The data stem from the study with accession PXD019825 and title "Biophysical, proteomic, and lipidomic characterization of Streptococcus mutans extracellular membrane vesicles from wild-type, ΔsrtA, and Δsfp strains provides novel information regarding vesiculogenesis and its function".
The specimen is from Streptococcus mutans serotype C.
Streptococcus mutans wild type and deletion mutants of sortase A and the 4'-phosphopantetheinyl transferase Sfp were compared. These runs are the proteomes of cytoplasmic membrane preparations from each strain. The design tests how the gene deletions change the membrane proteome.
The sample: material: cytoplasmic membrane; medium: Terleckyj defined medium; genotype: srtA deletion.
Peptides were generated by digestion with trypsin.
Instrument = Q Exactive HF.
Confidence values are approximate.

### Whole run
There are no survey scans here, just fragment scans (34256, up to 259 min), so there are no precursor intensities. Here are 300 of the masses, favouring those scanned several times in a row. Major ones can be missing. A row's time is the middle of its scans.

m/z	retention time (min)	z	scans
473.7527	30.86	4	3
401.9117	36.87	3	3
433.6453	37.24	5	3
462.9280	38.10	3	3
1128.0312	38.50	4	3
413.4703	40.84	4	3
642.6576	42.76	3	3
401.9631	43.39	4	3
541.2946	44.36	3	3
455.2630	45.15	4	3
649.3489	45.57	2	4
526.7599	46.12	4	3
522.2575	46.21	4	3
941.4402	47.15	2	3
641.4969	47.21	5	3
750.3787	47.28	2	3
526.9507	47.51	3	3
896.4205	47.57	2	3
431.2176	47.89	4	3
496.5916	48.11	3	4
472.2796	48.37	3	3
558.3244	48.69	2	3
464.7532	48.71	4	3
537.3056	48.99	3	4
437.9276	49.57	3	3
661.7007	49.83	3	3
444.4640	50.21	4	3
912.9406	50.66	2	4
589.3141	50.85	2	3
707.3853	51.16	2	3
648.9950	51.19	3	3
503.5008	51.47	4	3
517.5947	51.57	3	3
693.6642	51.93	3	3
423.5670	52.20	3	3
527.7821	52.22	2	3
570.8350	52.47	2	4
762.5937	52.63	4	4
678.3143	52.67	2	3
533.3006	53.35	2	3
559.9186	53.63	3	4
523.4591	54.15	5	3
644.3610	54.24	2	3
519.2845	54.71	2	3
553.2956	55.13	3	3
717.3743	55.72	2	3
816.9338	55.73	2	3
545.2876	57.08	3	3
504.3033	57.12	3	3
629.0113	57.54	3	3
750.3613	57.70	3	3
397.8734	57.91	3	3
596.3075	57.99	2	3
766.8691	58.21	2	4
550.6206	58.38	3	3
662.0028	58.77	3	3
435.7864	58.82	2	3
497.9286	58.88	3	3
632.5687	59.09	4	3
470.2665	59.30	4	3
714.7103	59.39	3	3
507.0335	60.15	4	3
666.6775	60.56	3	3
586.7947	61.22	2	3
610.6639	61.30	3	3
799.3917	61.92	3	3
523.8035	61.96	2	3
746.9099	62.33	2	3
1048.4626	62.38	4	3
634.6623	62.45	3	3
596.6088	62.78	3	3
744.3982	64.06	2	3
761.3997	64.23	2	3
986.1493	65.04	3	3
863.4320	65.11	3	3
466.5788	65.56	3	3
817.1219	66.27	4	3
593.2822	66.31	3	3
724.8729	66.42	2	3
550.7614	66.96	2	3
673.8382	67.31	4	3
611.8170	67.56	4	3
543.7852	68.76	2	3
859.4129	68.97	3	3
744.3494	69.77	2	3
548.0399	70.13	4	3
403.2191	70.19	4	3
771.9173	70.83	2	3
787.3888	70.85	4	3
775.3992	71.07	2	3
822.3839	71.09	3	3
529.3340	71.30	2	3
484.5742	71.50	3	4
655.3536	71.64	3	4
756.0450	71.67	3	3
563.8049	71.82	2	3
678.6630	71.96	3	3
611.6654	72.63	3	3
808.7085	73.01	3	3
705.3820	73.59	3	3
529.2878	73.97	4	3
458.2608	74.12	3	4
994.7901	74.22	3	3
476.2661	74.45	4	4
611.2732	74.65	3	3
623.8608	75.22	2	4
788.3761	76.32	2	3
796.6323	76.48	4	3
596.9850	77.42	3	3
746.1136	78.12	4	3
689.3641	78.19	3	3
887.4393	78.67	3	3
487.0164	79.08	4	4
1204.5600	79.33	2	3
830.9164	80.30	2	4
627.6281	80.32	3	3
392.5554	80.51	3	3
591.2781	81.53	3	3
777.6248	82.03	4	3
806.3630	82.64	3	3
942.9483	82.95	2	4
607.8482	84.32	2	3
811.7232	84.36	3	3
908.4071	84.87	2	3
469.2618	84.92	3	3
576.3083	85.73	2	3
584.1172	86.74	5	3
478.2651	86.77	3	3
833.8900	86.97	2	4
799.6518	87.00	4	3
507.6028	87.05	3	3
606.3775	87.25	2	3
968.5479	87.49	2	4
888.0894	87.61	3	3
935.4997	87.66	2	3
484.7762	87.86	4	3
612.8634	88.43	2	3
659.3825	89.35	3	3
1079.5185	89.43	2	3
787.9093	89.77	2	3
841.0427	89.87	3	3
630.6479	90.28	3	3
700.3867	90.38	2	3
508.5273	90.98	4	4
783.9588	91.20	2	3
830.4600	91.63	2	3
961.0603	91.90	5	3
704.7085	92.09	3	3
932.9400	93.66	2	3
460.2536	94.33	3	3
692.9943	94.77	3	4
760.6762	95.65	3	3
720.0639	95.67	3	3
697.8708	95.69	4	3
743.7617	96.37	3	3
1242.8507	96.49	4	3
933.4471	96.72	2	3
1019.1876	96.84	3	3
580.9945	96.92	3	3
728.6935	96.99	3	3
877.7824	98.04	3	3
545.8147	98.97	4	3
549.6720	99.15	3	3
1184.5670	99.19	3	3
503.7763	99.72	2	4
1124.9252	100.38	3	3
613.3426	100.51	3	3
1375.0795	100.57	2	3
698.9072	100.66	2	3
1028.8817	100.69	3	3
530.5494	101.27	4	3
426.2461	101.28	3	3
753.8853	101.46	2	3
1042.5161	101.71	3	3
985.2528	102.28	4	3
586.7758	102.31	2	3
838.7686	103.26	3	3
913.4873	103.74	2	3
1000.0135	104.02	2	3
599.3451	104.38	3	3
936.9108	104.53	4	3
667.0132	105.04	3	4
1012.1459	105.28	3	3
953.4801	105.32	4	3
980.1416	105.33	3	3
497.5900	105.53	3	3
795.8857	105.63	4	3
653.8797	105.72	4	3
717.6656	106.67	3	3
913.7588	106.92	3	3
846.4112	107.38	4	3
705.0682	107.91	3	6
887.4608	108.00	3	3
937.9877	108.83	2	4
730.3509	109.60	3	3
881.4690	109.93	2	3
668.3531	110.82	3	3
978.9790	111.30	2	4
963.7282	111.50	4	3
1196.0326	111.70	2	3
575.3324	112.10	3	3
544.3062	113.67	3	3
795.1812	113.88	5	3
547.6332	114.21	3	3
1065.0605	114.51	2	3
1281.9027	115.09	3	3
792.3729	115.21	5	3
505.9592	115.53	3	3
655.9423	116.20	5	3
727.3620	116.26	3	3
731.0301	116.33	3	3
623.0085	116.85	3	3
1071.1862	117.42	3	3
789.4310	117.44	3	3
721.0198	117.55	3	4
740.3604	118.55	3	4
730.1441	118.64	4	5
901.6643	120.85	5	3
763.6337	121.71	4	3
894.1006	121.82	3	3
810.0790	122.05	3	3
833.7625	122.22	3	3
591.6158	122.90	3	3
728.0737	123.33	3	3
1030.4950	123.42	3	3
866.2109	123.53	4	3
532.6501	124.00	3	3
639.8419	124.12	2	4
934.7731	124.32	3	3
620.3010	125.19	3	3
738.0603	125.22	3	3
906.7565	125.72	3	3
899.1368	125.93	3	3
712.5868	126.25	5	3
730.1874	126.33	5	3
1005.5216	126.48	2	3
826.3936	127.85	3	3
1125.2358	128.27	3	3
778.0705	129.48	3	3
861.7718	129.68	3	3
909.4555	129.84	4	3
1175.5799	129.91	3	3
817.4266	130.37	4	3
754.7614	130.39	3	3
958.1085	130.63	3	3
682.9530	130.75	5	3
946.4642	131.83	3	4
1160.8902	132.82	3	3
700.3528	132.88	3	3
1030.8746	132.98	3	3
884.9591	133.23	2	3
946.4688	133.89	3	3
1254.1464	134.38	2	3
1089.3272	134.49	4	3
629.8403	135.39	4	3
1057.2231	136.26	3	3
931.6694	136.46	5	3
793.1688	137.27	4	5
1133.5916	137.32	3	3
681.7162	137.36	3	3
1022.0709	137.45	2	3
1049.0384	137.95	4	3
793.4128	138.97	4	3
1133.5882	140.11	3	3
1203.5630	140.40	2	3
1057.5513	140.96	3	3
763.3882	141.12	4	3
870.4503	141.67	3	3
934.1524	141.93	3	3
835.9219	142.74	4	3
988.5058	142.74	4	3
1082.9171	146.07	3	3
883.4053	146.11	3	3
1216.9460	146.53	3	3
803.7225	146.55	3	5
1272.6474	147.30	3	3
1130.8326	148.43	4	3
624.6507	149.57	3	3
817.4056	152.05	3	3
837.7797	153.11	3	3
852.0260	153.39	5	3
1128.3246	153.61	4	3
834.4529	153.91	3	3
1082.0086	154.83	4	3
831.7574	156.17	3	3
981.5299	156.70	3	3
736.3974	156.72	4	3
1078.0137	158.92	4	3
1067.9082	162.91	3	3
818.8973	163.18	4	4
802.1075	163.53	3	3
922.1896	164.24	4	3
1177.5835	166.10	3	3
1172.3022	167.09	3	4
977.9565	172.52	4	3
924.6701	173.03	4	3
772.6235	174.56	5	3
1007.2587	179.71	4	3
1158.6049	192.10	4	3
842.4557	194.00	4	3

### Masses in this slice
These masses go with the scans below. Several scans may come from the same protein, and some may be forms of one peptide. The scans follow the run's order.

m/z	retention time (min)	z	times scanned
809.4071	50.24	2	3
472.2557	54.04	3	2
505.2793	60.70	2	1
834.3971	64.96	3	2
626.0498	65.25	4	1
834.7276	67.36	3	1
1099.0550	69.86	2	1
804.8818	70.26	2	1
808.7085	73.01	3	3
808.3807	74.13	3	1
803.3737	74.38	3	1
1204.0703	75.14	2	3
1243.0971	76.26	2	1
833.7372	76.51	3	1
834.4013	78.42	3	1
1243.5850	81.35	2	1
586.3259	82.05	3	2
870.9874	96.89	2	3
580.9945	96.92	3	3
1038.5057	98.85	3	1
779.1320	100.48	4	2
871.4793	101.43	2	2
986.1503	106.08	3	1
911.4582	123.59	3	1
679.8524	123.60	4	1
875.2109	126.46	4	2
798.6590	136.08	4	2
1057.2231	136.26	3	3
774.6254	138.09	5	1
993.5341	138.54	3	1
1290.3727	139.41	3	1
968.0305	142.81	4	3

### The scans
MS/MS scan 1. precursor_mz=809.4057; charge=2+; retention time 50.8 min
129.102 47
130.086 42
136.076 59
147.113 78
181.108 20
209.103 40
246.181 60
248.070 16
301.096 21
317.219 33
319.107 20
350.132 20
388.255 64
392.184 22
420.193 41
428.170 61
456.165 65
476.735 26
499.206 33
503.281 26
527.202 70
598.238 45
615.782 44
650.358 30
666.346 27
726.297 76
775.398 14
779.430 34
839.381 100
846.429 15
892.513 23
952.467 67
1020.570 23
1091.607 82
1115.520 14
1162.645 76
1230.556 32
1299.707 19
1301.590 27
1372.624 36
Rank 1: C(+57.02)SAHAAQILYDAAVK
Certainty: 0.99
Protein: Aldehyde-alcohol dehydrogenase (adhE, A0AAX1K2M4)
Peak assignments: b_8 (839.381), y_10 (1091.607), y_1 (147.113), y_11 (1162.645), b_7 (726.297), b_5 (527.202), b_9 (952.467), b_4 (456.165), y_4 (388.255), a_4 (428.170), y_2 (246.181), immonium Y (136.076), y_1-H2O (129.102), b_6 (598.238), b_11(2+) (615.782), y_1-NH3 (130.086), b_8(2+) (420.193), internal AH (209.103), b_13 (1372.624), y_7 (779.430), y_3 (317.219), a_5 (499.206), b_11 (1230.556), y_12(2+) (650.358), b_12 (1301.590), y_6 (666.346), b_9(2+) (476.735), y_5 (503.281), y_8 (892.513), y_9 (1020.570), internal LYD (392.184), b_3-H2O (301.096), b_3 (319.107), internal AH-CO (181.108), internal YDA (350.132), y_12 (1299.707), b_2 (248.070), b_10 (1115.520)

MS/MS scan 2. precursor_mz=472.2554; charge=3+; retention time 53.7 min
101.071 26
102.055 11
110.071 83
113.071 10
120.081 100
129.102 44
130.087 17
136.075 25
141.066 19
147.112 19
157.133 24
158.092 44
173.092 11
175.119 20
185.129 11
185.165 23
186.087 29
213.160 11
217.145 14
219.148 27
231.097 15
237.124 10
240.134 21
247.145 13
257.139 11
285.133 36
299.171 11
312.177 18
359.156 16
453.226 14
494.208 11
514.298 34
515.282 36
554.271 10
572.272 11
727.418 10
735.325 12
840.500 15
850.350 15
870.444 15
Rank 1: NAIVFAFHPAAQ(+0.98)K
Certainty: 0.65
Protein: Aldehyde-alcohol dehydrogenase (adhE, A0AAX1K2M4), if the peptide is right
Peak assignments: immonium F (120.081), immonium H (110.071), a_2 (158.092), y_1-H2O (129.102), y_5 (515.282), b_2 (186.087), internal PAA (240.134), y_1 (147.112), y_1-NH3 (130.087), y_8 (870.444), internal AFHP (453.226), b_3 (299.171)

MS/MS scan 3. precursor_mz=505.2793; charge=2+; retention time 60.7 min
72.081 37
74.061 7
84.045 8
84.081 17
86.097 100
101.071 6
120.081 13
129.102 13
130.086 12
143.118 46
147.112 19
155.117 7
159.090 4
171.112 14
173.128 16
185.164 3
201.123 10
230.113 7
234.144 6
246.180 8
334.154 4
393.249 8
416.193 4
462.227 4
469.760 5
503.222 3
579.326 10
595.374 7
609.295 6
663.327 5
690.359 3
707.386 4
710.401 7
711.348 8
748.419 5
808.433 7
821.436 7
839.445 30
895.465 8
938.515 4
Rank 1: AVEDLLLSK and a sodium ion in place of a proton (+21.982 Da), position not fixed by the fragments
Certainty: 0.90
Protein: Aldehyde-alcohol dehydrogenase (adhE, A0AAX1K2M4)
Peak assignments: immonium L/I (86.097), a_2 (143.118), immonium V (72.081), y_7 (839.445), y_1 (147.112), immonium K-NH3 (84.081), b_2 (171.112), y_1-H2O (129.102), y_1-NH3 (130.086), immonium E-H2O (84.045), y_7-H2O (821.436), y_6 (710.401), y_2 (234.144), y_8(2+) (469.760), b_6 (663.327), y_8 (938.515)
Looks chimeric with: LSTQWFVK (2+), giving b_2 (201.123), y_2 (246.180), y_3 (393.249), y_4 (579.326), y_5 (707.386), y_6 (808.433), y_7 (895.465)

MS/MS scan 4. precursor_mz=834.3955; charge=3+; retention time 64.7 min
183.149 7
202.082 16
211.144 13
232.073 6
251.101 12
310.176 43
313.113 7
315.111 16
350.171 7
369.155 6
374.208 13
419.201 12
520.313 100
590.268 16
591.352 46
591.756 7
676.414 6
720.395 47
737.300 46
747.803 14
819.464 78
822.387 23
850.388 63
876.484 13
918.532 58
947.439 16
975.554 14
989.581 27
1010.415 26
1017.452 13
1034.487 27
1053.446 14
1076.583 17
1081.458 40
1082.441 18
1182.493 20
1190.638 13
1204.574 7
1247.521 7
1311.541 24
Rank 1: RFDNGM(+15.99)IC(+57.02)ATENSAVVEAPIYK
Certainty: 0.99
Protein: Aldehyde-alcohol dehydrogenase (adhE, A0AAX1K2M4)
Peak assignments: y_4 (520.313), y_7 (819.464), b_7 (850.388), y_8 (918.532), y_6 (720.395), y_5 (591.352), b_6 (737.300), y_2 (310.176), b_9 (1081.458), y_9 (989.581), b_8 (1010.415), b_11 (1311.541), a_7 (822.387), b_10 (1182.493), y_10 (1076.583), internal NS (202.082), b_5 (590.268), b_13-H2O(2+) (747.803), internal PIY (374.208), internal PI (211.144), b_9-CH4SO (1017.452), y_11 (1190.638), b_3 (419.201), internal PI-CO (183.149), b_10(2+) (591.756), b_6(2+) (369.155), internal C(+57.02)A (232.073)

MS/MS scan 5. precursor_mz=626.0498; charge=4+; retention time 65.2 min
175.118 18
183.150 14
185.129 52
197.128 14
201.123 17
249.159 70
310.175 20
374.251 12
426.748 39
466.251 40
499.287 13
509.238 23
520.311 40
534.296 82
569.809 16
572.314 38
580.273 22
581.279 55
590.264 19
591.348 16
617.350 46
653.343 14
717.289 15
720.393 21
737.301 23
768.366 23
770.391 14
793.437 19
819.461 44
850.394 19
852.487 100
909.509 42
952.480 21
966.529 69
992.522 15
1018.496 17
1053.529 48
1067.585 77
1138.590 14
Same neutral mass as scan 4, at another charge. Recurring here: scan 4's b_5, b_6, b_7, y_2, y_4, y_5, y_6 and y_7.
Rank 1: RFDNGM(+15.99)IC(+57.02)ATENSAVVEAPIYK
Certainty: 0.90
Protein: Aldehyde-alcohol dehydrogenase (adhE, A0AAX1K2M4)
Peak assignments: y_7 (819.461), y_4 (520.311), b_6 (737.301), y_6 (720.393), y_2 (310.175), b_7 (850.394), b_5 (590.264), y_5 (591.348)

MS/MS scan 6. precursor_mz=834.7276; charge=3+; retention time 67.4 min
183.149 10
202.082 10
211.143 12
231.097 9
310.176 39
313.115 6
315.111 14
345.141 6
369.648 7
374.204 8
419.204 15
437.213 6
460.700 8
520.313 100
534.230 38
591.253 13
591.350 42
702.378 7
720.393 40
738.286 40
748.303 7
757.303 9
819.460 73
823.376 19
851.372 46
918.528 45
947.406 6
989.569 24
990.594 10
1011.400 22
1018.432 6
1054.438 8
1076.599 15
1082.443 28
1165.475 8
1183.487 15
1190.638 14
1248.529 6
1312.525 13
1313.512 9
Relative to scan 5, this peptide measures about 0.99 Da heavier. Recurring here: scan 5's y_2, y_4, y_5, y_6 and y_7. Shifted by that mass: scan 5's b_5 to 591.253, b_6 to 738.286, b_7 to 851.372.
Rank 1: RFDN(+0.98)GM(+15.99)IC(+57.02)ATENSAVVEAPIYK
Certainty: 0.99
Protein: Aldehyde-alcohol dehydrogenase (adhE, A0AAX1K2M4)
Peak assignments: y_4 (520.313), y_7 (819.460), b_7 (851.372), y_8 (918.528), y_5 (591.350), y_6 (720.393), b_6 (738.286), y_2 (310.176), b_4 (534.230), b_9 (1082.443), y_9 (989.569), b_8 (1011.400), a_7 (823.376), b_10 (1183.487), b_3 (419.204), y_10 (1076.599), y_11 (1190.638), b_5 (591.253), b_11 (1312.525), internal PI (211.143), internal PI-CO (183.149), internal NS (202.082), internal TE (231.097), b_13(2+) (757.303), a_9 (1054.438), internal PIY (374.204), b_10-H2O (1165.475), b_13-H2O(2+) (748.303), b_6(2+) (369.648), y_6-H2O (702.378), b_11-CH4SO (1248.529), b_17-H2O(2+) (947.406), internal TEN (345.141)

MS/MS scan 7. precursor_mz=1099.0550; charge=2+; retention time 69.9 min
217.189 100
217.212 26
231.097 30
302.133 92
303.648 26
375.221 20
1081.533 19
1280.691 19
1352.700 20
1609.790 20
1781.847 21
Rank 1: TEALTAEEAAKQYTNSLVEK at M+1
Certainty: 0.90
Protein: Aldehyde-alcohol dehydrogenase (adhE, A0AAX1K2M4)
Peak assignments: b_3 (302.133), b_2 (231.097), y_16 (1781.847), y_3 (375.221), y_14 (1609.790), y_11 (1280.691), y_9 (1081.533)

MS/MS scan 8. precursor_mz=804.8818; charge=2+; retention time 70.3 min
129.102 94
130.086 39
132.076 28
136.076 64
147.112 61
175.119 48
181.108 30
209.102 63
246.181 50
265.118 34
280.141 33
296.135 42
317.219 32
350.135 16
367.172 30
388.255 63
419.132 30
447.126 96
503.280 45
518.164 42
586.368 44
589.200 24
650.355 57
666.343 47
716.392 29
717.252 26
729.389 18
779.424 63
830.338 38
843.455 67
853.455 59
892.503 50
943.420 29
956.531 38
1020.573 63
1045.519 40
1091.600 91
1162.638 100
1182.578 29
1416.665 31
Against scan 1, this peptide measures about 9.05 Da lighter. Shared peaks include that scan's y_5, y_6, y_7, y_8, y_9, y_10, y_11 and y_12(2+). Moved by the same mass: that scan's b_4 to 447.126, b_5 to 518.164, b_6 to 589.200, b_7 to 717.252, b_8 to 830.338.
Rank 1: C(+47.98)SAHAAQILYDAAVK
Certainty: 0.90
Protein: Aldehyde-alcohol dehydrogenase (adhE, A0AAX1K2M4)
Peak assignments: y_11 (1162.638), b_4 (447.126), y_1-H2O (129.102), y_10 (1091.600), immonium Y (136.076), internal AH (209.102), y_7 (779.424), y_9 (1020.573), y_4 (388.255), y_1 (147.112), y_12(2+) (650.355), y_2 (246.181), y_8 (892.503), y_6 (666.343), y_5 (503.280), internal SAH (296.135), b_5 (518.164), y_1-NH3 (130.086), b_8 (830.338), internal AHA (280.141), y_3 (317.219), a_4 (419.132), internal AH-CO (181.108), internal SAHA (367.172), b_9 (943.420), b_7 (717.252), b_6 (589.200), y_14(2+) (729.389), b_7-H2O(2+) (350.135)

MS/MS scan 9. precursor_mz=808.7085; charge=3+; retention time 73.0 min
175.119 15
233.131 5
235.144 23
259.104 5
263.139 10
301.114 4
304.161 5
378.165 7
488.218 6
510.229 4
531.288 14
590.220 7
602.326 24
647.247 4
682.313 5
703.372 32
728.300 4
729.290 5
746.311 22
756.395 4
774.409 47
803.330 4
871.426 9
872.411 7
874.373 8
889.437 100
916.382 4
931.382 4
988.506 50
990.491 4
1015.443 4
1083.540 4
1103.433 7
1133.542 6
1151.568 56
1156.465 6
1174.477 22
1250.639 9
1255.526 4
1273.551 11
Rank 1: SGNPSM(+15.99)GVGAGN(+0.98)GAVYVDATANLER
Certainty: 0.95
Protein: Aldehyde-alcohol dehydrogenase (adhE, A0AAX1K2M4)
Peak assignments: y_8 (889.437), y_10 (1151.568), y_9 (988.506), y_7 (774.409), y_6 (703.372), y_5 (602.326), internal VY-CO (235.144), b_8 (746.311), b_14 (1174.477), y_1 (175.119), y_4 (531.288), b_15 (1273.551), internal VY (263.139), y_8-H2O (871.426), y_11 (1250.639), b_10 (874.373), b_13 (1103.433), internal YVD (378.165), b_6 (590.220), y_8-NH3 (872.411), b_14-H2O (1156.465), internal PSM(+15.99)GV (488.218), b_8-CH4SO (682.313), b_3 (259.104), y_2 (304.161), b_8-NH3 (729.290), b_15-H2O (1255.526), internal GAGN(+0.98) (301.114), b_9 (803.330), y_7-H2O (756.395), b_7 (647.247), b_8-H2O (728.300)

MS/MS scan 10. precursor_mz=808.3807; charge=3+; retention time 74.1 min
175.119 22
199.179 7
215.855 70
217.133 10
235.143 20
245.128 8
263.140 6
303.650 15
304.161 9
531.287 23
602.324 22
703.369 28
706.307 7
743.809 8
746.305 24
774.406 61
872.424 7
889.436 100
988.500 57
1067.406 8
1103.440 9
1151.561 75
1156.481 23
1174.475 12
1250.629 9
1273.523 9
Compared with scan 9, the neutral mass is about 0.98 Da lighter. The peaks in common include scan 9's y_4, y_5, y_6, y_7, y_8, y_9, y_10 and y_11.
Rank 1: SGNPSM(+15.99)GVGAGNGAVYVDATANLER
Certainty: 0.90
Protein: Aldehyde-alcohol dehydrogenase (adhE, A0AAX1K2M4)
Peak assignments: y_8 (889.436), y_10 (1151.561), y_7 (774.406), y_9 (988.500), y_6 (703.369), b_8 (746.305), y_4 (531.287), y_5 (602.324), y_1 (175.119), internal VY-CO (235.143), y_11 (1250.629), y_2 (304.161), internal VY (263.140)

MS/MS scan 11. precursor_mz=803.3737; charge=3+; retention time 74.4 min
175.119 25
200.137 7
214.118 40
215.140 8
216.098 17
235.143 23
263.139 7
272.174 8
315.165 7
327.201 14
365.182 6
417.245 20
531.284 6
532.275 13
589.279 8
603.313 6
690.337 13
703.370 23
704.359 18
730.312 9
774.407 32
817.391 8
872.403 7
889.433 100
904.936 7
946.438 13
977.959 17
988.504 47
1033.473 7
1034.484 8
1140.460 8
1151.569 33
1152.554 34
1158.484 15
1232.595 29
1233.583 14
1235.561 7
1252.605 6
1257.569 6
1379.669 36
Rank 1: SGNPSMGVGAGN(+0.98)GAVYVDATANLER
Certainty: 0.40
Protein: Aldehyde-alcohol dehydrogenase (adhE, A0AAX1K2M4), if the peptide is right
Peak assignments: y_8 (889.433), y_9 (988.504), internal GVG (214.118), y_10 (1151.569), y_7 (774.407), y_1 (175.119), y_6 (703.370), internal VY-CO (235.143), y_3 (417.245), b_14 (1158.484), b_8 (730.312), b_14-H2O (1140.460), internal VY (263.139), y_8-NH3 (872.403), y_4 (531.284), b_15 (1257.569)

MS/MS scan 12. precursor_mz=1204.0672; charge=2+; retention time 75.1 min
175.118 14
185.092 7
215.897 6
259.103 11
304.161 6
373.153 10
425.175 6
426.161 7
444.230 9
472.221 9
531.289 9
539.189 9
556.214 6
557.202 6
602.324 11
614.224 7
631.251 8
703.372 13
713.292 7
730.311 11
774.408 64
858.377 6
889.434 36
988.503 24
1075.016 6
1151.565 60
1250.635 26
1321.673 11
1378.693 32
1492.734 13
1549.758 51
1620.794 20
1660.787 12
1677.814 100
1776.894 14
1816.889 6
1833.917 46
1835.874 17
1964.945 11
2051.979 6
Against scan 10, this peptide measures about 16.00 Da lighter. Recurring here: that scan's y_4, y_5, y_6, y_7, y_8, y_9, y_10 and y_11. Shifted by that mass: scan 10's b_8 to 730.311.
Rank 1: SGNPSMGVGAGNGAVYVDATANLER
Certainty: 0.99
Protein: Aldehyde-alcohol dehydrogenase (adhE, A0AAX1K2M4)
Peak assignments: y_17 (1677.814), y_7 (774.408), y_10 (1151.565), y_15 (1549.758), y_19 (1833.917), y_8 (889.434), y_13 (1378.693), y_11 (1250.635), y_9 (988.503), y_16 (1620.794), y_18 (1776.894), y_1 (175.118), y_6 (703.372), y_14 (1492.734), y_17-NH3 (1660.787), y_20 (1964.945), y_12 (1321.673), b_3 (259.103), b_8 (730.311), y_5 (602.324), internal PSMG (373.153), internal PSMGV (472.221), y_4 (531.289), b_7 (631.251), b_8-NH3 (713.292), b_5-NH3 (426.161), b_7-NH3 (614.224), internal PS (185.092), y_22(2+) (1075.016), y_19-NH3 (1816.889), b_6-H2O (556.214), b_6-NH3 (557.202), y_2 (304.161), y_21 (2051.979), b_10 (858.377), b_5-H2O (425.175)

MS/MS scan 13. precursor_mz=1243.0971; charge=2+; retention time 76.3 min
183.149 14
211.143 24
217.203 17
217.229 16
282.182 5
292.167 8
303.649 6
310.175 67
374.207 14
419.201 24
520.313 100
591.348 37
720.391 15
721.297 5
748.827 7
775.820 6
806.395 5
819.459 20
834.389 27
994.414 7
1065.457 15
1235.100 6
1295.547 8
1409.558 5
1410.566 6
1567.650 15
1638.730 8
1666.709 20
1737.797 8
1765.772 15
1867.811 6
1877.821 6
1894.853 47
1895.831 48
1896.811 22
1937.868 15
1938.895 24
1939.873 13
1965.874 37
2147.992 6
Against scan 4, this peptide measures about 15.99 Da lighter. Shared peaks include that scan's b_3, y_2, y_4, y_5, y_6 and y_7. Moved by the same mass: that scan's b_7 to 834.389, b_8 to 994.414, b_9 to 1065.457, b_11 to 1295.547.
Rank 1: RFDNGMIC(+57.02)ATENSAVVEAPIYK
Certainty: 0.99
Protein: Aldehyde-alcohol dehydrogenase (adhE, A0AAX1K2M4)
Peak assignments: y_4 (520.313), y_2 (310.175), b_17 (1894.853), y_5 (591.348), b_18 (1965.874), b_7 (834.389), internal PI (211.143), b_3 (419.201), b_15 (1666.709), y_7 (819.459), b_16 (1765.772), b_14 (1567.650), a_18 (1937.868), b_9 (1065.457), y_6 (720.391), internal PIY (374.207), internal PI-CO (183.149), y_2-H2O (292.167), a_16 (1737.797), a_15 (1638.730), b_11 (1295.547), b_8 (994.414), b_17-NH3 (1877.821), b_14-NH3(2+) (775.820), internal API (282.182), b_6 (721.297), a_7 (806.395)

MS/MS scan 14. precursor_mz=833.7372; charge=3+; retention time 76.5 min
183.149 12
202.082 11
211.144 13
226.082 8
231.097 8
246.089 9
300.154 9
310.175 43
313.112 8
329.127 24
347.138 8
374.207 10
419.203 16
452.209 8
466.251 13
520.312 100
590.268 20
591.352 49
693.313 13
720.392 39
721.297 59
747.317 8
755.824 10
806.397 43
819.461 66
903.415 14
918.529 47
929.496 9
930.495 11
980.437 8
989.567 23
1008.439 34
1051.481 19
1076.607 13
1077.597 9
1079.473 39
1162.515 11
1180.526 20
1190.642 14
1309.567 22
Against scan 13, the neutral mass is about 14.01 Da heavier. Recurring here: that scan's b_3, y_2, y_4, y_5, y_6 and y_7. Moved by the same mass: scan 13's b_8 to 1008.439, b_9 to 1079.473, b_11 to 1309.567.
Rank 1: RFDNGMIC(+71.04)ATENSAVVEAPIYK
Certainty: 0.75
Protein: Aldehyde-alcohol dehydrogenase (adhE, A0AAX1K2M4), if the peptide is right
Peak assignments: y_4 (520.312), y_7 (819.461), y_5 (591.352), y_8 (918.529), y_2 (310.175), b_9 (1079.473), y_6 (720.392), b_8 (1008.439), internal C(+71.04)AT-H2O (329.127), y_9 (989.567), b_11 (1309.567), b_5 (590.268), b_10 (1180.526), a_9 (1051.481), b_3 (419.203), y_11 (1190.642), internal PI (211.144), y_10 (1076.607), internal PI-CO (183.149), b_10-H2O (1162.515), internal NS (202.082), internal PIY (374.207), b_13(2+) (755.824), internal VEA (300.154), internal C(+71.04)A (246.089), internal C(+71.04)AT (347.138), b_13-NH3(2+) (747.317), internal TE (231.097)

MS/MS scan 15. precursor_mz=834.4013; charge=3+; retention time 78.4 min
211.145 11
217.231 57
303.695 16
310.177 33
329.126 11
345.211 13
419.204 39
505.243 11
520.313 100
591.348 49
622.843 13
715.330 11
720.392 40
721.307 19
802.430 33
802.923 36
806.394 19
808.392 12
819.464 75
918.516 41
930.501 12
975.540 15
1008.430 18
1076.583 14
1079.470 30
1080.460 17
The same neutral mass as scan 5, at another charge, but 13 min later. Shared peaks include scan 5's y_2, y_4, y_5, y_6 and y_7.
Rank 1: RFDNGM(+15.99)IC(+57.02)ATENSAVVEAPIYK
Certainty: 0.90
Protein: Aldehyde-alcohol dehydrogenase (adhE, A0AAX1K2M4)
Peak assignments: y_4 (520.313), y_7 (819.464), y_5 (591.348), y_8 (918.516), y_6 (720.392), b_3 (419.204), y_7-NH3 (802.430), y_2 (310.177), y_10 (1076.583), internal PI (211.145)

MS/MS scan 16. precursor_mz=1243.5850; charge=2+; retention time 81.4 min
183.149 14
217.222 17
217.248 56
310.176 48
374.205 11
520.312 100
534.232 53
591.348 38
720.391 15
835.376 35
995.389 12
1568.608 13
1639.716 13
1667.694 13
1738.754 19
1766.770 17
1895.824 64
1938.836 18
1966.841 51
Against scan 13, the neutral mass is about 0.98 Da heavier. Recurring here: scan 13's y_2, y_4, y_5 and y_6. Moved by the same mass: that scan's b_7 to 835.376, b_15 to 1667.694, b_16 to 1766.770, b_17 to 1895.824, b_18 to 1966.841.
Rank 1: RFDN(+0.98)GMIC(+57.02)ATENSAVVEAPIYK
Certainty: 0.90
Protein: Aldehyde-alcohol dehydrogenase (adhE, A0AAX1K2M4)
Peak assignments: y_4 (520.312), b_17 (1895.824), b_4 (534.232), b_18 (1966.841), y_2 (310.176), y_5 (591.348), b_7 (835.376), b_16 (1766.770), y_6 (720.391), b_15 (1667.694), a_15 (1639.716), internal PIY (374.205)

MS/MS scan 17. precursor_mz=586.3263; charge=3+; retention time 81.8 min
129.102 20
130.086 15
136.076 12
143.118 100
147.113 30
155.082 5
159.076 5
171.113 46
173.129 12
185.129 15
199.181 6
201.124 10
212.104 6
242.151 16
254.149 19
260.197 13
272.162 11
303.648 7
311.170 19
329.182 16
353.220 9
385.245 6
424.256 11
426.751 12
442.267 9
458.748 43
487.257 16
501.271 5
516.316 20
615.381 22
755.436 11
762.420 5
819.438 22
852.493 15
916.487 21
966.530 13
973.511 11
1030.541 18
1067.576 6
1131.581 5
Rank 1: GIASILATGGPGM(+15.99)VNAALK
Certainty: 0.99
Protein: Aldehyde-alcohol dehydrogenase (adhE, A0AAX1K2M4)
Peak assignments: a_2 (143.118), b_2 (171.113), y_9(2+) (458.748), y_1 (147.113), y_6 (615.381), y_8 (819.438), y_9 (916.487), y_1-H2O (129.102), y_5 (516.316), internal IAS-H2O (254.149), b_4-H2O (311.170), y_11 (1030.541), b_3 (242.151), y_10(2+) (487.257), b_4 (329.182), y_1-NH3 (130.086), internal IA (185.129), y_9-CH4SO (852.493), y_11-CH4SO (966.530), y_2 (260.197), y_9-CH4SO(2+) (426.751), internal SI-CO (173.129), internal IAS (272.162), b_5-H2O (424.256), y_10 (973.511), y_8-CH4SO (755.436), internal SI (201.124), b_5 (442.267), internal GGP (212.104), y_4-NH3 (385.245), y_12-CH4SO (1067.576), y_12 (1131.581), internal GP (155.082), internal AS (159.076), y_7 (762.420)

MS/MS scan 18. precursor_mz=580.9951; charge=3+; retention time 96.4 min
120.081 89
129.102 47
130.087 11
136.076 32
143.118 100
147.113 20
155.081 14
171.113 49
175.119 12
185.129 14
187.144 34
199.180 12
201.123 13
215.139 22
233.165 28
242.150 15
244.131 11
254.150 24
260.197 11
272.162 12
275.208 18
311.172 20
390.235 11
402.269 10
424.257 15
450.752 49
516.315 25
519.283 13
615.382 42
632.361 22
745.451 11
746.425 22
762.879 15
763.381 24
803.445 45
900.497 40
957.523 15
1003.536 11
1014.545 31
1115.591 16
Compared with scan 17, the neutral mass is about 15.99 Da lighter. Recurring here: that scan's b_2, b_3, y_1, y_2, y_5 and y_6. Moved by the same mass, divided by the ion's charge: that scan's y_7 to 746.425, y_8 to 803.445, y_9 to 900.497, y_9(2+) to 450.752, y_10 to 957.523.
Rank 1: GIASILATGGPGMVNAALK
Certainty: 0.99
Protein: Aldehyde-alcohol dehydrogenase (adhE, A0AAX1K2M4)
Peak assignments: a_2 (143.118), b_2 (171.113), y_9(2+) (450.752), y_1-H2O (129.102), y_8 (803.445), y_6 (615.382), y_9 (900.497), y_11 (1014.545), y_5 (516.315), internal IAS-H2O (254.150), y_7 (746.425), b_4-H2O (311.172), y_1 (147.113), y_12 (1115.591), b_3 (242.150), y_10 (957.523), b_5-H2O (424.257), internal IA (185.129), internal GP (155.081), internal SI (201.123), internal IAS (272.162), y_2 (260.197), y_1-NH3 (130.087), y_4 (402.269)

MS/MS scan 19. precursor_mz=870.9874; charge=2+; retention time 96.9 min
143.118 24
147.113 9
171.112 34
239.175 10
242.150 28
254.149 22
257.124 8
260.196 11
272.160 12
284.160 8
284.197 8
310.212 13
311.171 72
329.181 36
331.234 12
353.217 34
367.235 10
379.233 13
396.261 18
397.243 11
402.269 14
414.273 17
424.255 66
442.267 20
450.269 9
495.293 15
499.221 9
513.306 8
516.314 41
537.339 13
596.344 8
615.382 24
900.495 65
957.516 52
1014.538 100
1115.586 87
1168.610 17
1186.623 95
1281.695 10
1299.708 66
The same neutral mass as scan 18, in a different charge state and at about the same time. Shared peaks include scan 18's y_2, y_4, y_5, y_6, y_9, y_10, y_11 and y_12.
Rank 1: GIASILATGGPGMVNAALK
Certainty: 0.99
Protein: Aldehyde-alcohol dehydrogenase (adhE, A0AAX1K2M4)
Peak assignments: y_11 (1014.538), y_13 (1186.623), y_12 (1115.586), b_4-H2O (311.171), b_5-H2O (424.255), y_14 (1299.708), y_9 (900.495), y_10 (957.516), y_5 (516.314), b_4 (329.181), b_2 (171.112), b_3 (242.150), a_2 (143.118), y_6 (615.382), internal IAS-H2O (254.149), b_5 (442.267), y_13-H2O (1168.610), a_5 (414.273), y_4 (402.269), b_6-H2O (537.339), internal IAS (272.160), y_3 (331.234), y_2 (260.196), y_14-H2O (1281.695), y_1 (147.113), internal NAA (257.124)

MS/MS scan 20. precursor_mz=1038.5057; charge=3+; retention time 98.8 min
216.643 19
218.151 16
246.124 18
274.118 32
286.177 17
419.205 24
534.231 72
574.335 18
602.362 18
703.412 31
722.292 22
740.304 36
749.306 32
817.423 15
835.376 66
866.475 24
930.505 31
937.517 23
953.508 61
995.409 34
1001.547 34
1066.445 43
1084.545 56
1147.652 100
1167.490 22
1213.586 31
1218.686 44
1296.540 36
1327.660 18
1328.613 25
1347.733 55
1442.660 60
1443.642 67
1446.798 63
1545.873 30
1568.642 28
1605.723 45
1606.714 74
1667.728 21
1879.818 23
Relative to scan 16, this peptide measures about 627.34 Da heavier. Recurring here: scan 16's b_4, b_7 and b_15. Shifted by that mass: that scan's y_2 to 937.517 (y_7 here), y_4 to 1147.652 (y_9 here), y_5 to 1218.686 (y_10 here), y_6 to 1347.733 (y_11 here).
Rank 1: RFDN(+0.98)GMIC(+57.02)ATENSAVVEAPIYKEWLAK
Certainty: 0.98
Protein: Aldehyde-alcohol dehydrogenase (adhE, A0AAX1K2M4)
Peak assignments: y_9 (1147.652), b_4 (534.231), b_7 (835.376), y_12 (1446.798), y_11 (1347.733), y_10 (1218.686), b_9 (1066.445), b_11 (1296.540), b_13-H2O(2+) (740.304), b_8 (995.409), b_13(2+) (749.306), y_13 (1545.873), b_14 (1568.642), b_3 (419.205), y_7 (937.517), b_6 (722.292), b_10 (1167.490), b_15 (1667.728), y_9(2+) (574.335), y_2 (218.151), internal PIYKEW (817.423)

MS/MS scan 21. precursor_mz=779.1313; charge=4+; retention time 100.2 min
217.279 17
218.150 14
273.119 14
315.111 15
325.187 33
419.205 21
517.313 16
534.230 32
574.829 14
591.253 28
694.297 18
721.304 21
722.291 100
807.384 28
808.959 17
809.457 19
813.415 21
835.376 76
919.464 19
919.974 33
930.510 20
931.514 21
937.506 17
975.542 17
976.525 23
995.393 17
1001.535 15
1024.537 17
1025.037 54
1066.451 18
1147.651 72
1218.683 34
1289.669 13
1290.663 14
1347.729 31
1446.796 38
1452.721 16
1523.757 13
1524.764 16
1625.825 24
Same neutral mass as scan 20, in a different charge state. Shared peaks include that scan's b_7, b_9, y_2, y_7, y_9, y_10, y_11 and y_12.
Rank 1: RFDN(+0.98)GMIC(+57.02)ATENSAVVEAPIYKEWLAK
Certainty: 0.98
Protein: Aldehyde-alcohol dehydrogenase (adhE, A0AAX1K2M4)
Peak assignments: b_6 (722.291), b_7 (835.376), y_9 (1147.651), y_12 (1446.796), y_10 (1218.683), b_4 (534.230), y_11 (1347.729), a_7 (807.384), b_5 (591.253), b_3 (419.205), y_14(2+)+i (809.457), a_6 (694.297), b_9 (1066.451), y_7 (937.506), y_14(2+) (808.959), y_18(2+) (1024.537), y_4 (517.313), internal NSA (273.119), y_2 (218.150)

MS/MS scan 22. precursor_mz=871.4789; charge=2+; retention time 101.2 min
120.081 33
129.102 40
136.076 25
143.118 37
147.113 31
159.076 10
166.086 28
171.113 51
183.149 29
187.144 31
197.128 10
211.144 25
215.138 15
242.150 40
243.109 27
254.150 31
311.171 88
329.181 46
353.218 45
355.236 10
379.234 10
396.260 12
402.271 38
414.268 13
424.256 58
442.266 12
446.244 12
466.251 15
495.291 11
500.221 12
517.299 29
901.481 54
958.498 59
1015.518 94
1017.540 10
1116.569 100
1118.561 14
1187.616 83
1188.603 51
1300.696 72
Against scan 18, this peptide measures about 0.98 Da heavier. The peaks in common include scan 18's b_2, b_3, y_1 and y_4. Moved by the same mass: scan 18's y_5 to 517.299, y_9 to 901.481, y_10 to 958.498, y_11 to 1015.518, y_12 to 1116.569.
Rank 1: GIASILATGGPGMVN(+0.98)AALK
Certainty: 0.99
Protein: Aldehyde-alcohol dehydrogenase (adhE, A0AAX1K2M4)
Peak assignments: y_12 (1116.569), y_11 (1015.518), b_4-H2O (311.171), y_13 (1187.616), y_14 (1300.696), y_10 (958.498), b_5-H2O (424.256), y_9 (901.481), b_2 (171.113), b_4 (329.181), y_1-H2O (129.102), b_3 (242.150), y_4 (402.271), a_2 (143.118), y_1 (147.113), y_5 (517.299), a_5 (414.268), b_5 (442.266), internal AS (159.076)

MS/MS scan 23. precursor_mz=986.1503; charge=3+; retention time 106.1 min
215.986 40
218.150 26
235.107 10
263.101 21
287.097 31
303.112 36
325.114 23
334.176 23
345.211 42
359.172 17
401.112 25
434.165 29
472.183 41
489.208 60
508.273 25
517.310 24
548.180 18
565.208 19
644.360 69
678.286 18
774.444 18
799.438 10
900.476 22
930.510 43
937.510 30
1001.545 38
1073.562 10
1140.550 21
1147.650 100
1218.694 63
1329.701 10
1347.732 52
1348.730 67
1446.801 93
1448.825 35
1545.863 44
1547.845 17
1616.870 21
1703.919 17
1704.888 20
Against scan 20, the neutral mass is about 157.07 Da lighter. The peaks in common include scan 20's y_2, y_7, y_9, y_10, y_11, y_12 and y_13.
Rank 1: FDNGMIC(+57.02)ATENSAVVEAPIYKEWLAK
Certainty: 0.99
Protein: Aldehyde-alcohol dehydrogenase (adhE, A0AAX1K2M4)
Peak assignments: y_9 (1147.650), y_12 (1446.801), y_11+i (1348.730), y_10 (1218.694), y_11 (1347.732), y_13 (1545.863), internal NGM (303.112), internal DNG (287.097), y_7 (937.510), b_4 (434.165), y_2 (218.150), y_4 (517.310), y_16-H2O(2+) (900.476), b_2 (263.101), b_5 (565.208), y_6 (774.444), b_5-NH3 (548.180), b_6 (678.286), y_15 (1703.919), y_11-H2O (1329.701), a_2 (235.107)

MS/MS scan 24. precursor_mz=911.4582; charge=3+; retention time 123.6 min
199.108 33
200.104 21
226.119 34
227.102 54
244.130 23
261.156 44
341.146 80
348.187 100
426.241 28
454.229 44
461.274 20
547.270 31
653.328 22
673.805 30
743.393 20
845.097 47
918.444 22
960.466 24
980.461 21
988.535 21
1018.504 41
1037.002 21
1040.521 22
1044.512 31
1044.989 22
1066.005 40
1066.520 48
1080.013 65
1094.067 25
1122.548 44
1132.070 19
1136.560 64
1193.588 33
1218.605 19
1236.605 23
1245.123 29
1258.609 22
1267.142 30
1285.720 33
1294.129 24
Rank 1: AGAPENIVQWIETPSIANTGALISNK + a potassium ion in place of a proton (+37.956 Da) (site open)
Certainty: 0.40
Protein: a variant or close relative of Aldehyde-alcohol dehydrogenase (adhE, A0AAX1K2M4), if the peptide is right
Peak assignments: y_3 (348.187), internal PEN (341.146), b_10 (1066.520), y_23(3+) (845.097), y_2 (261.156), internal PENI (454.229), internal GAP (226.119), y_13 (1285.720), y_23(2+) (1267.142), y_24-NH3(2+) (1294.129), y_2-NH3 (244.130), y_23-NH3(2+) (1258.609), y_19(2+) (1040.521), y_17-NH3(2+) (918.444), b_7 (653.328), y_10 (988.535), b_3 (200.104), y_4 (461.274), y_22(2+) (1218.605)

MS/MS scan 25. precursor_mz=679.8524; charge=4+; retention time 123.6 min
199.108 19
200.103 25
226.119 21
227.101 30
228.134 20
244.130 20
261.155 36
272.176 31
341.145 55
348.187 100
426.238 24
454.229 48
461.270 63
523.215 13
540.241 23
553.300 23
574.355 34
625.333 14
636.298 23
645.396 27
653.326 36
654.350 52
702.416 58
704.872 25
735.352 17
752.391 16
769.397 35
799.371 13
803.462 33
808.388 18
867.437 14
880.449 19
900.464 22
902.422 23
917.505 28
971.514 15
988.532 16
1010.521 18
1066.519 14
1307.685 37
Rank 1: unidentified

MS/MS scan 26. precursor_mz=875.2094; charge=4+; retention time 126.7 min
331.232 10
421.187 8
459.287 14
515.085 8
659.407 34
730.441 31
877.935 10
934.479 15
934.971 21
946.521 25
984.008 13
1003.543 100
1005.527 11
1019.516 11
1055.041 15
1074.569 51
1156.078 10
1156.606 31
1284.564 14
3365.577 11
Rank 1: AEKVYATYTQEQVDKIVAAMALAGSEASLQLAK
Certainty: 0.90
Protein: Aldehyde-alcohol dehydrogenase (adhE, A0AAX1K2M4)
Peak assignments: y_10 (1003.543), y_11 (1074.569), y_6 (659.407), y_7 (730.441), y_9 (946.521), b_16(2+) (934.479), b_19(2+) (1055.041), y_4 (459.287), b_17(2+) (984.008), b_18(2+) (1019.516), b_21(2+) (1156.078), b_15(2+) (877.935), y_3 (331.232)

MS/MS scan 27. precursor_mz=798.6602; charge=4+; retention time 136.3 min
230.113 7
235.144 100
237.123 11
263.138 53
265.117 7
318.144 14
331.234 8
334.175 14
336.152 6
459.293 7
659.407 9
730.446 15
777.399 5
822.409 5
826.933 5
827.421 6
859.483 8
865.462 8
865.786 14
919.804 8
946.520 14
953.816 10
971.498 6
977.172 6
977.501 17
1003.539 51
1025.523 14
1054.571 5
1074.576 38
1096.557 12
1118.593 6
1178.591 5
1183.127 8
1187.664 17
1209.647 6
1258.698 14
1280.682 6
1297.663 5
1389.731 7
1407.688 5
Rank 1: unassigned

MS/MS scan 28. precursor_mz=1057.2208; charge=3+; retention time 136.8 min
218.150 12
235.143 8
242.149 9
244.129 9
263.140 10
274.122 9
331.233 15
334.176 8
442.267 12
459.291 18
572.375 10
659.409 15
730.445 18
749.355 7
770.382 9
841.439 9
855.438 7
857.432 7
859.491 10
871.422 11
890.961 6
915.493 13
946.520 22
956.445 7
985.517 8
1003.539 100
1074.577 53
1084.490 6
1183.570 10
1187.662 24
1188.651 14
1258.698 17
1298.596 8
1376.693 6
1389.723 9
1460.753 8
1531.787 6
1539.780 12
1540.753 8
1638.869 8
Against scan 26, this peptide measures about 328.17 Da lighter. The peaks in common include scan 26's y_3, y_4, y_6, y_7, y_9, y_10 and y_11. Shifted by that mass, divided by the ion's charge: scan 26's b_16(2+) to 770.382 (b_13(2+) here), b_18(2+) to 855.438 (b_15(2+) here), b_19(2+) to 890.961 (b_16(2+) here).
Rank 1: VYATYTQEQVDKIVAAMALAGSEASLQLAK
Certainty: 0.99
Protein: Aldehyde-alcohol dehydrogenase (adhE, A0AAX1K2M4)
Peak assignments: y_10 (1003.539), y_11 (1074.577), y_12 (1187.662), y_9 (946.520), y_7 (730.445), y_4 (459.291), y_13 (1258.698), y_6 (659.409), y_3 (331.233), b_13 (1539.780), y_4-NH3 (442.267), y_2 (218.150), b_10 (1183.570), y_8 (859.491), b_2 (263.140), y_5 (572.375), internal LQ (242.149), internal DK (244.129), internal AAM (274.122), b_13(2+) (770.382), y_14 (1389.723), b_11 (1298.596), y_15 (1460.753), a_2 (235.143), y_10-H2O (985.517), b_3 (334.176), b_15(2+) (855.438), b_8 (956.445), b_16(2+) (890.961), b_9 (1084.490), y_16 (1531.787)

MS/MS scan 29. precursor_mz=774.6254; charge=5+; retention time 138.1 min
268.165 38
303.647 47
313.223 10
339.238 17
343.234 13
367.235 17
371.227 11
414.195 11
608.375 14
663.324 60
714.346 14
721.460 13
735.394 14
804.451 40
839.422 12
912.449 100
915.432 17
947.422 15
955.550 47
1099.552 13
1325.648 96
Rank 1: TVGIIGEDKVAGSIEIAAPLGVLAGIVPTTNPTSTTMFK
Certainty: 0.60
Protein: Aldehyde-alcohol dehydrogenase (adhE, A0AAX1K2M4), if the peptide is right
Peak assignments: y_8 (912.449), y_12 (1325.648), y_12(2+) (663.324), internal PLG (268.165), internal PLGV (367.235), y_6 (714.346), b_15(2+) (735.394), a_4 (343.234), internal PTTN (414.195), b_4 (371.227)

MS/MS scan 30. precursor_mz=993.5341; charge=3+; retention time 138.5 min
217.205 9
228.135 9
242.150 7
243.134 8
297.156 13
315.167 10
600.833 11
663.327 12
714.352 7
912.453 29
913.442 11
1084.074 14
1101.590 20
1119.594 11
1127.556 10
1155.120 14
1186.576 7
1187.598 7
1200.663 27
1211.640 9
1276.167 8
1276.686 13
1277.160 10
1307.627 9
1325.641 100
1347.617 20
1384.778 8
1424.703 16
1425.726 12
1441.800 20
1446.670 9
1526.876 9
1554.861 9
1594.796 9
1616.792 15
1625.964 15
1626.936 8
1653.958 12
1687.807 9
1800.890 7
Rank 1: none found

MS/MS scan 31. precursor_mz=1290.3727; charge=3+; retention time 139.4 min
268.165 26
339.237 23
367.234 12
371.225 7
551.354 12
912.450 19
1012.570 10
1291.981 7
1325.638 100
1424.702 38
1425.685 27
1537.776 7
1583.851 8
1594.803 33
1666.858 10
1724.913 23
Rank 1: TVGIIGEDKVAGSIEIAAPLGVLAGIVPTTNPTSTTMFK
Certainty: 0.60
Protein: Aldehyde-alcohol dehydrogenase (adhE, A0AAX1K2M4), if the peptide is right
Peak assignments: y_12 (1325.638), y_13 (1424.702), y_15 (1594.803), internal PLG (268.165), b_18 (1724.913), y_8 (912.450), internal PLGV (367.234), internal PLGVLA (551.354), b_10 (1012.570), b_4 (371.225), y_14 (1537.776)

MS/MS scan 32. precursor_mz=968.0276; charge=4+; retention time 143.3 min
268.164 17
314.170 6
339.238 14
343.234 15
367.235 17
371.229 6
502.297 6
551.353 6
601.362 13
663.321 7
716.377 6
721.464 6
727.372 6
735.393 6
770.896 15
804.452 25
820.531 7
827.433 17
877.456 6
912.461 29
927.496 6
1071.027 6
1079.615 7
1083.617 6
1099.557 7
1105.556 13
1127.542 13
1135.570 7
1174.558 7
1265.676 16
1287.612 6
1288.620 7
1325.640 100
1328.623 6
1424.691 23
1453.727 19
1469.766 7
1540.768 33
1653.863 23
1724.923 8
Rank 1: TVGIIGEDKVAGSIEIAAPLGVLAGIVPTTNPTSTTMFK
Certainty: 0.60
Protein: Aldehyde-alcohol dehydrogenase (adhE, A0AAX1K2M4), if the peptide is right
Peak assignments: y_12 (1325.640), y_8 (912.461), y_13 (1424.691), internal PLG (268.164), internal PLGV (367.235), a_4 (343.234), y_10 (1127.542), b_18 (1724.923), y_12(2+) (663.321), b_15 (1469.766), internal PLGVLA (551.353), b_4 (371.229), b_11 (1083.617), b_15(2+) (735.393)
Looks chimeric with: LAEEDPTFRVETNVETGETVISGMGELHLDVLVDR (4+), giving b_3 (314.170), y_4 (502.297), y_5 (601.362), y_9 (1079.615), y_11 (1265.676), b_11 (1287.612), y_14 (1540.768), y_15 (1653.863)

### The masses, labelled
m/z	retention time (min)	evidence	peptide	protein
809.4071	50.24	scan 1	C(+57.02)SAHAAQILYDAAVK	adhE
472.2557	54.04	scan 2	NAIVFAFHPAAQ(+0.98)K (uncertain)	adhE, if the peptide is right
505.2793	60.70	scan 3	AVEDLLLSK with a sodium ion in place of a proton (+21.982 Da); the site is not settled	adhE
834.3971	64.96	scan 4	RFDNGM(+15.99)IC(+57.02)ATENSAVVEAPIYK	adhE
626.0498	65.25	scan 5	RFDNGM(+15.99)IC(+57.02)ATENSAVVEAPIYK	adhE
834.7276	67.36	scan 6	RFDN(+0.98)GM(+15.99)IC(+57.02)ATENSAVVEAPIYK	adhE
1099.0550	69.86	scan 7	TEALTAEEAAKQYTNSLVEK at M+1	adhE
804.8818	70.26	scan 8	C(+47.98)SAHAAQILYDAAVK	adhE
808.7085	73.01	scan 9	SGNPSM(+15.99)GVGAGN(+0.98)GAVYVDATANLER	adhE
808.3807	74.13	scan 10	SGNPSM(+15.99)GVGAGNGAVYVDATANLER	adhE
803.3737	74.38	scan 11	SGNPSMGVGAGN(+0.98)GAVYVDATANLER (only a guess)	adhE, if the peptide is right
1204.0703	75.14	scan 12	SGNPSMGVGAGNGAVYVDATANLER	adhE
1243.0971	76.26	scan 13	RFDNGMIC(+57.02)ATENSAVVEAPIYK	adhE
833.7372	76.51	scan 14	RFDNGMIC(+71.04)ATENSAVVEAPIYK (uncertain)	adhE, if the peptide is right
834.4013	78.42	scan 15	RFDNGM(+15.99)IC(+57.02)ATENSAVVEAPIYK	adhE
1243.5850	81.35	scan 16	RFDN(+0.98)GMIC(+57.02)ATENSAVVEAPIYK	adhE
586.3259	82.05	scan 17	GIASILATGGPGM(+15.99)VNAALK	adhE
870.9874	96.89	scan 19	GIASILATGGPGMVNAALK	adhE
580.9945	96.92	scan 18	GIASILATGGPGMVNAALK	adhE
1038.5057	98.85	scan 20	RFDN(+0.98)GMIC(+57.02)ATENSAVVEAPIYKEWLAK	adhE
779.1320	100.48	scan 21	RFDN(+0.98)GMIC(+57.02)ATENSAVVEAPIYKEWLAK	adhE
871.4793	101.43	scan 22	GIASILATGGPGMVN(+0.98)AALK	adhE
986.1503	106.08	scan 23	FDNGMIC(+57.02)ATENSAVVEAPIYKEWLAK	adhE
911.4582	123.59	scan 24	AGAPENIVQWIETPSIANTGALISNK plus a potassium ion in place of a proton (+37.956 Da), site not determined (only a guess)	a variant or close relative of adhE, if the peptide is right
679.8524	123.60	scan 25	not assigned	-
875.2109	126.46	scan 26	AEKVYATYTQEQVDKIVAAMALAGSEASLQLAK	adhE
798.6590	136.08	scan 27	not assigned	-
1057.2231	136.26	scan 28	VYATYTQEQVDKIVAAMALAGSEASLQLAK	adhE
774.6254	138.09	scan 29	TVGIIGEDKVAGSIEIAAPLGVLAGIVPTTNPTSTTMFK (uncertain)	adhE, if the peptide is right
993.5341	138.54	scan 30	not assigned	-
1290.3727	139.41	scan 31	TVGIIGEDKVAGSIEIAAPLGVLAGIVPTTNPTSTTMFK (uncertain)	adhE, if the peptide is right
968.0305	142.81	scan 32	TVGIIGEDKVAGSIEIAAPLGVLAGIVPTTNPTSTTMFK (uncertain)	adhE, if the peptide is right

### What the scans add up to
- Scans 1, 3, 4, 5, 6, 7, 8, 9, 10, 12, 13, 15, 16, 17, 18, 19, 20, 21, 22, 23, 26 and 28: 10 peptides of Aldehyde-alcohol dehydrogenase (adhE, A0AAX1K2M4). These scans cover residues 7-26, 30-62, 156-170 and 197-276 of its 889 residues. Scans 2, 11, 14, 24, 29, 31 and 32 may belong here too.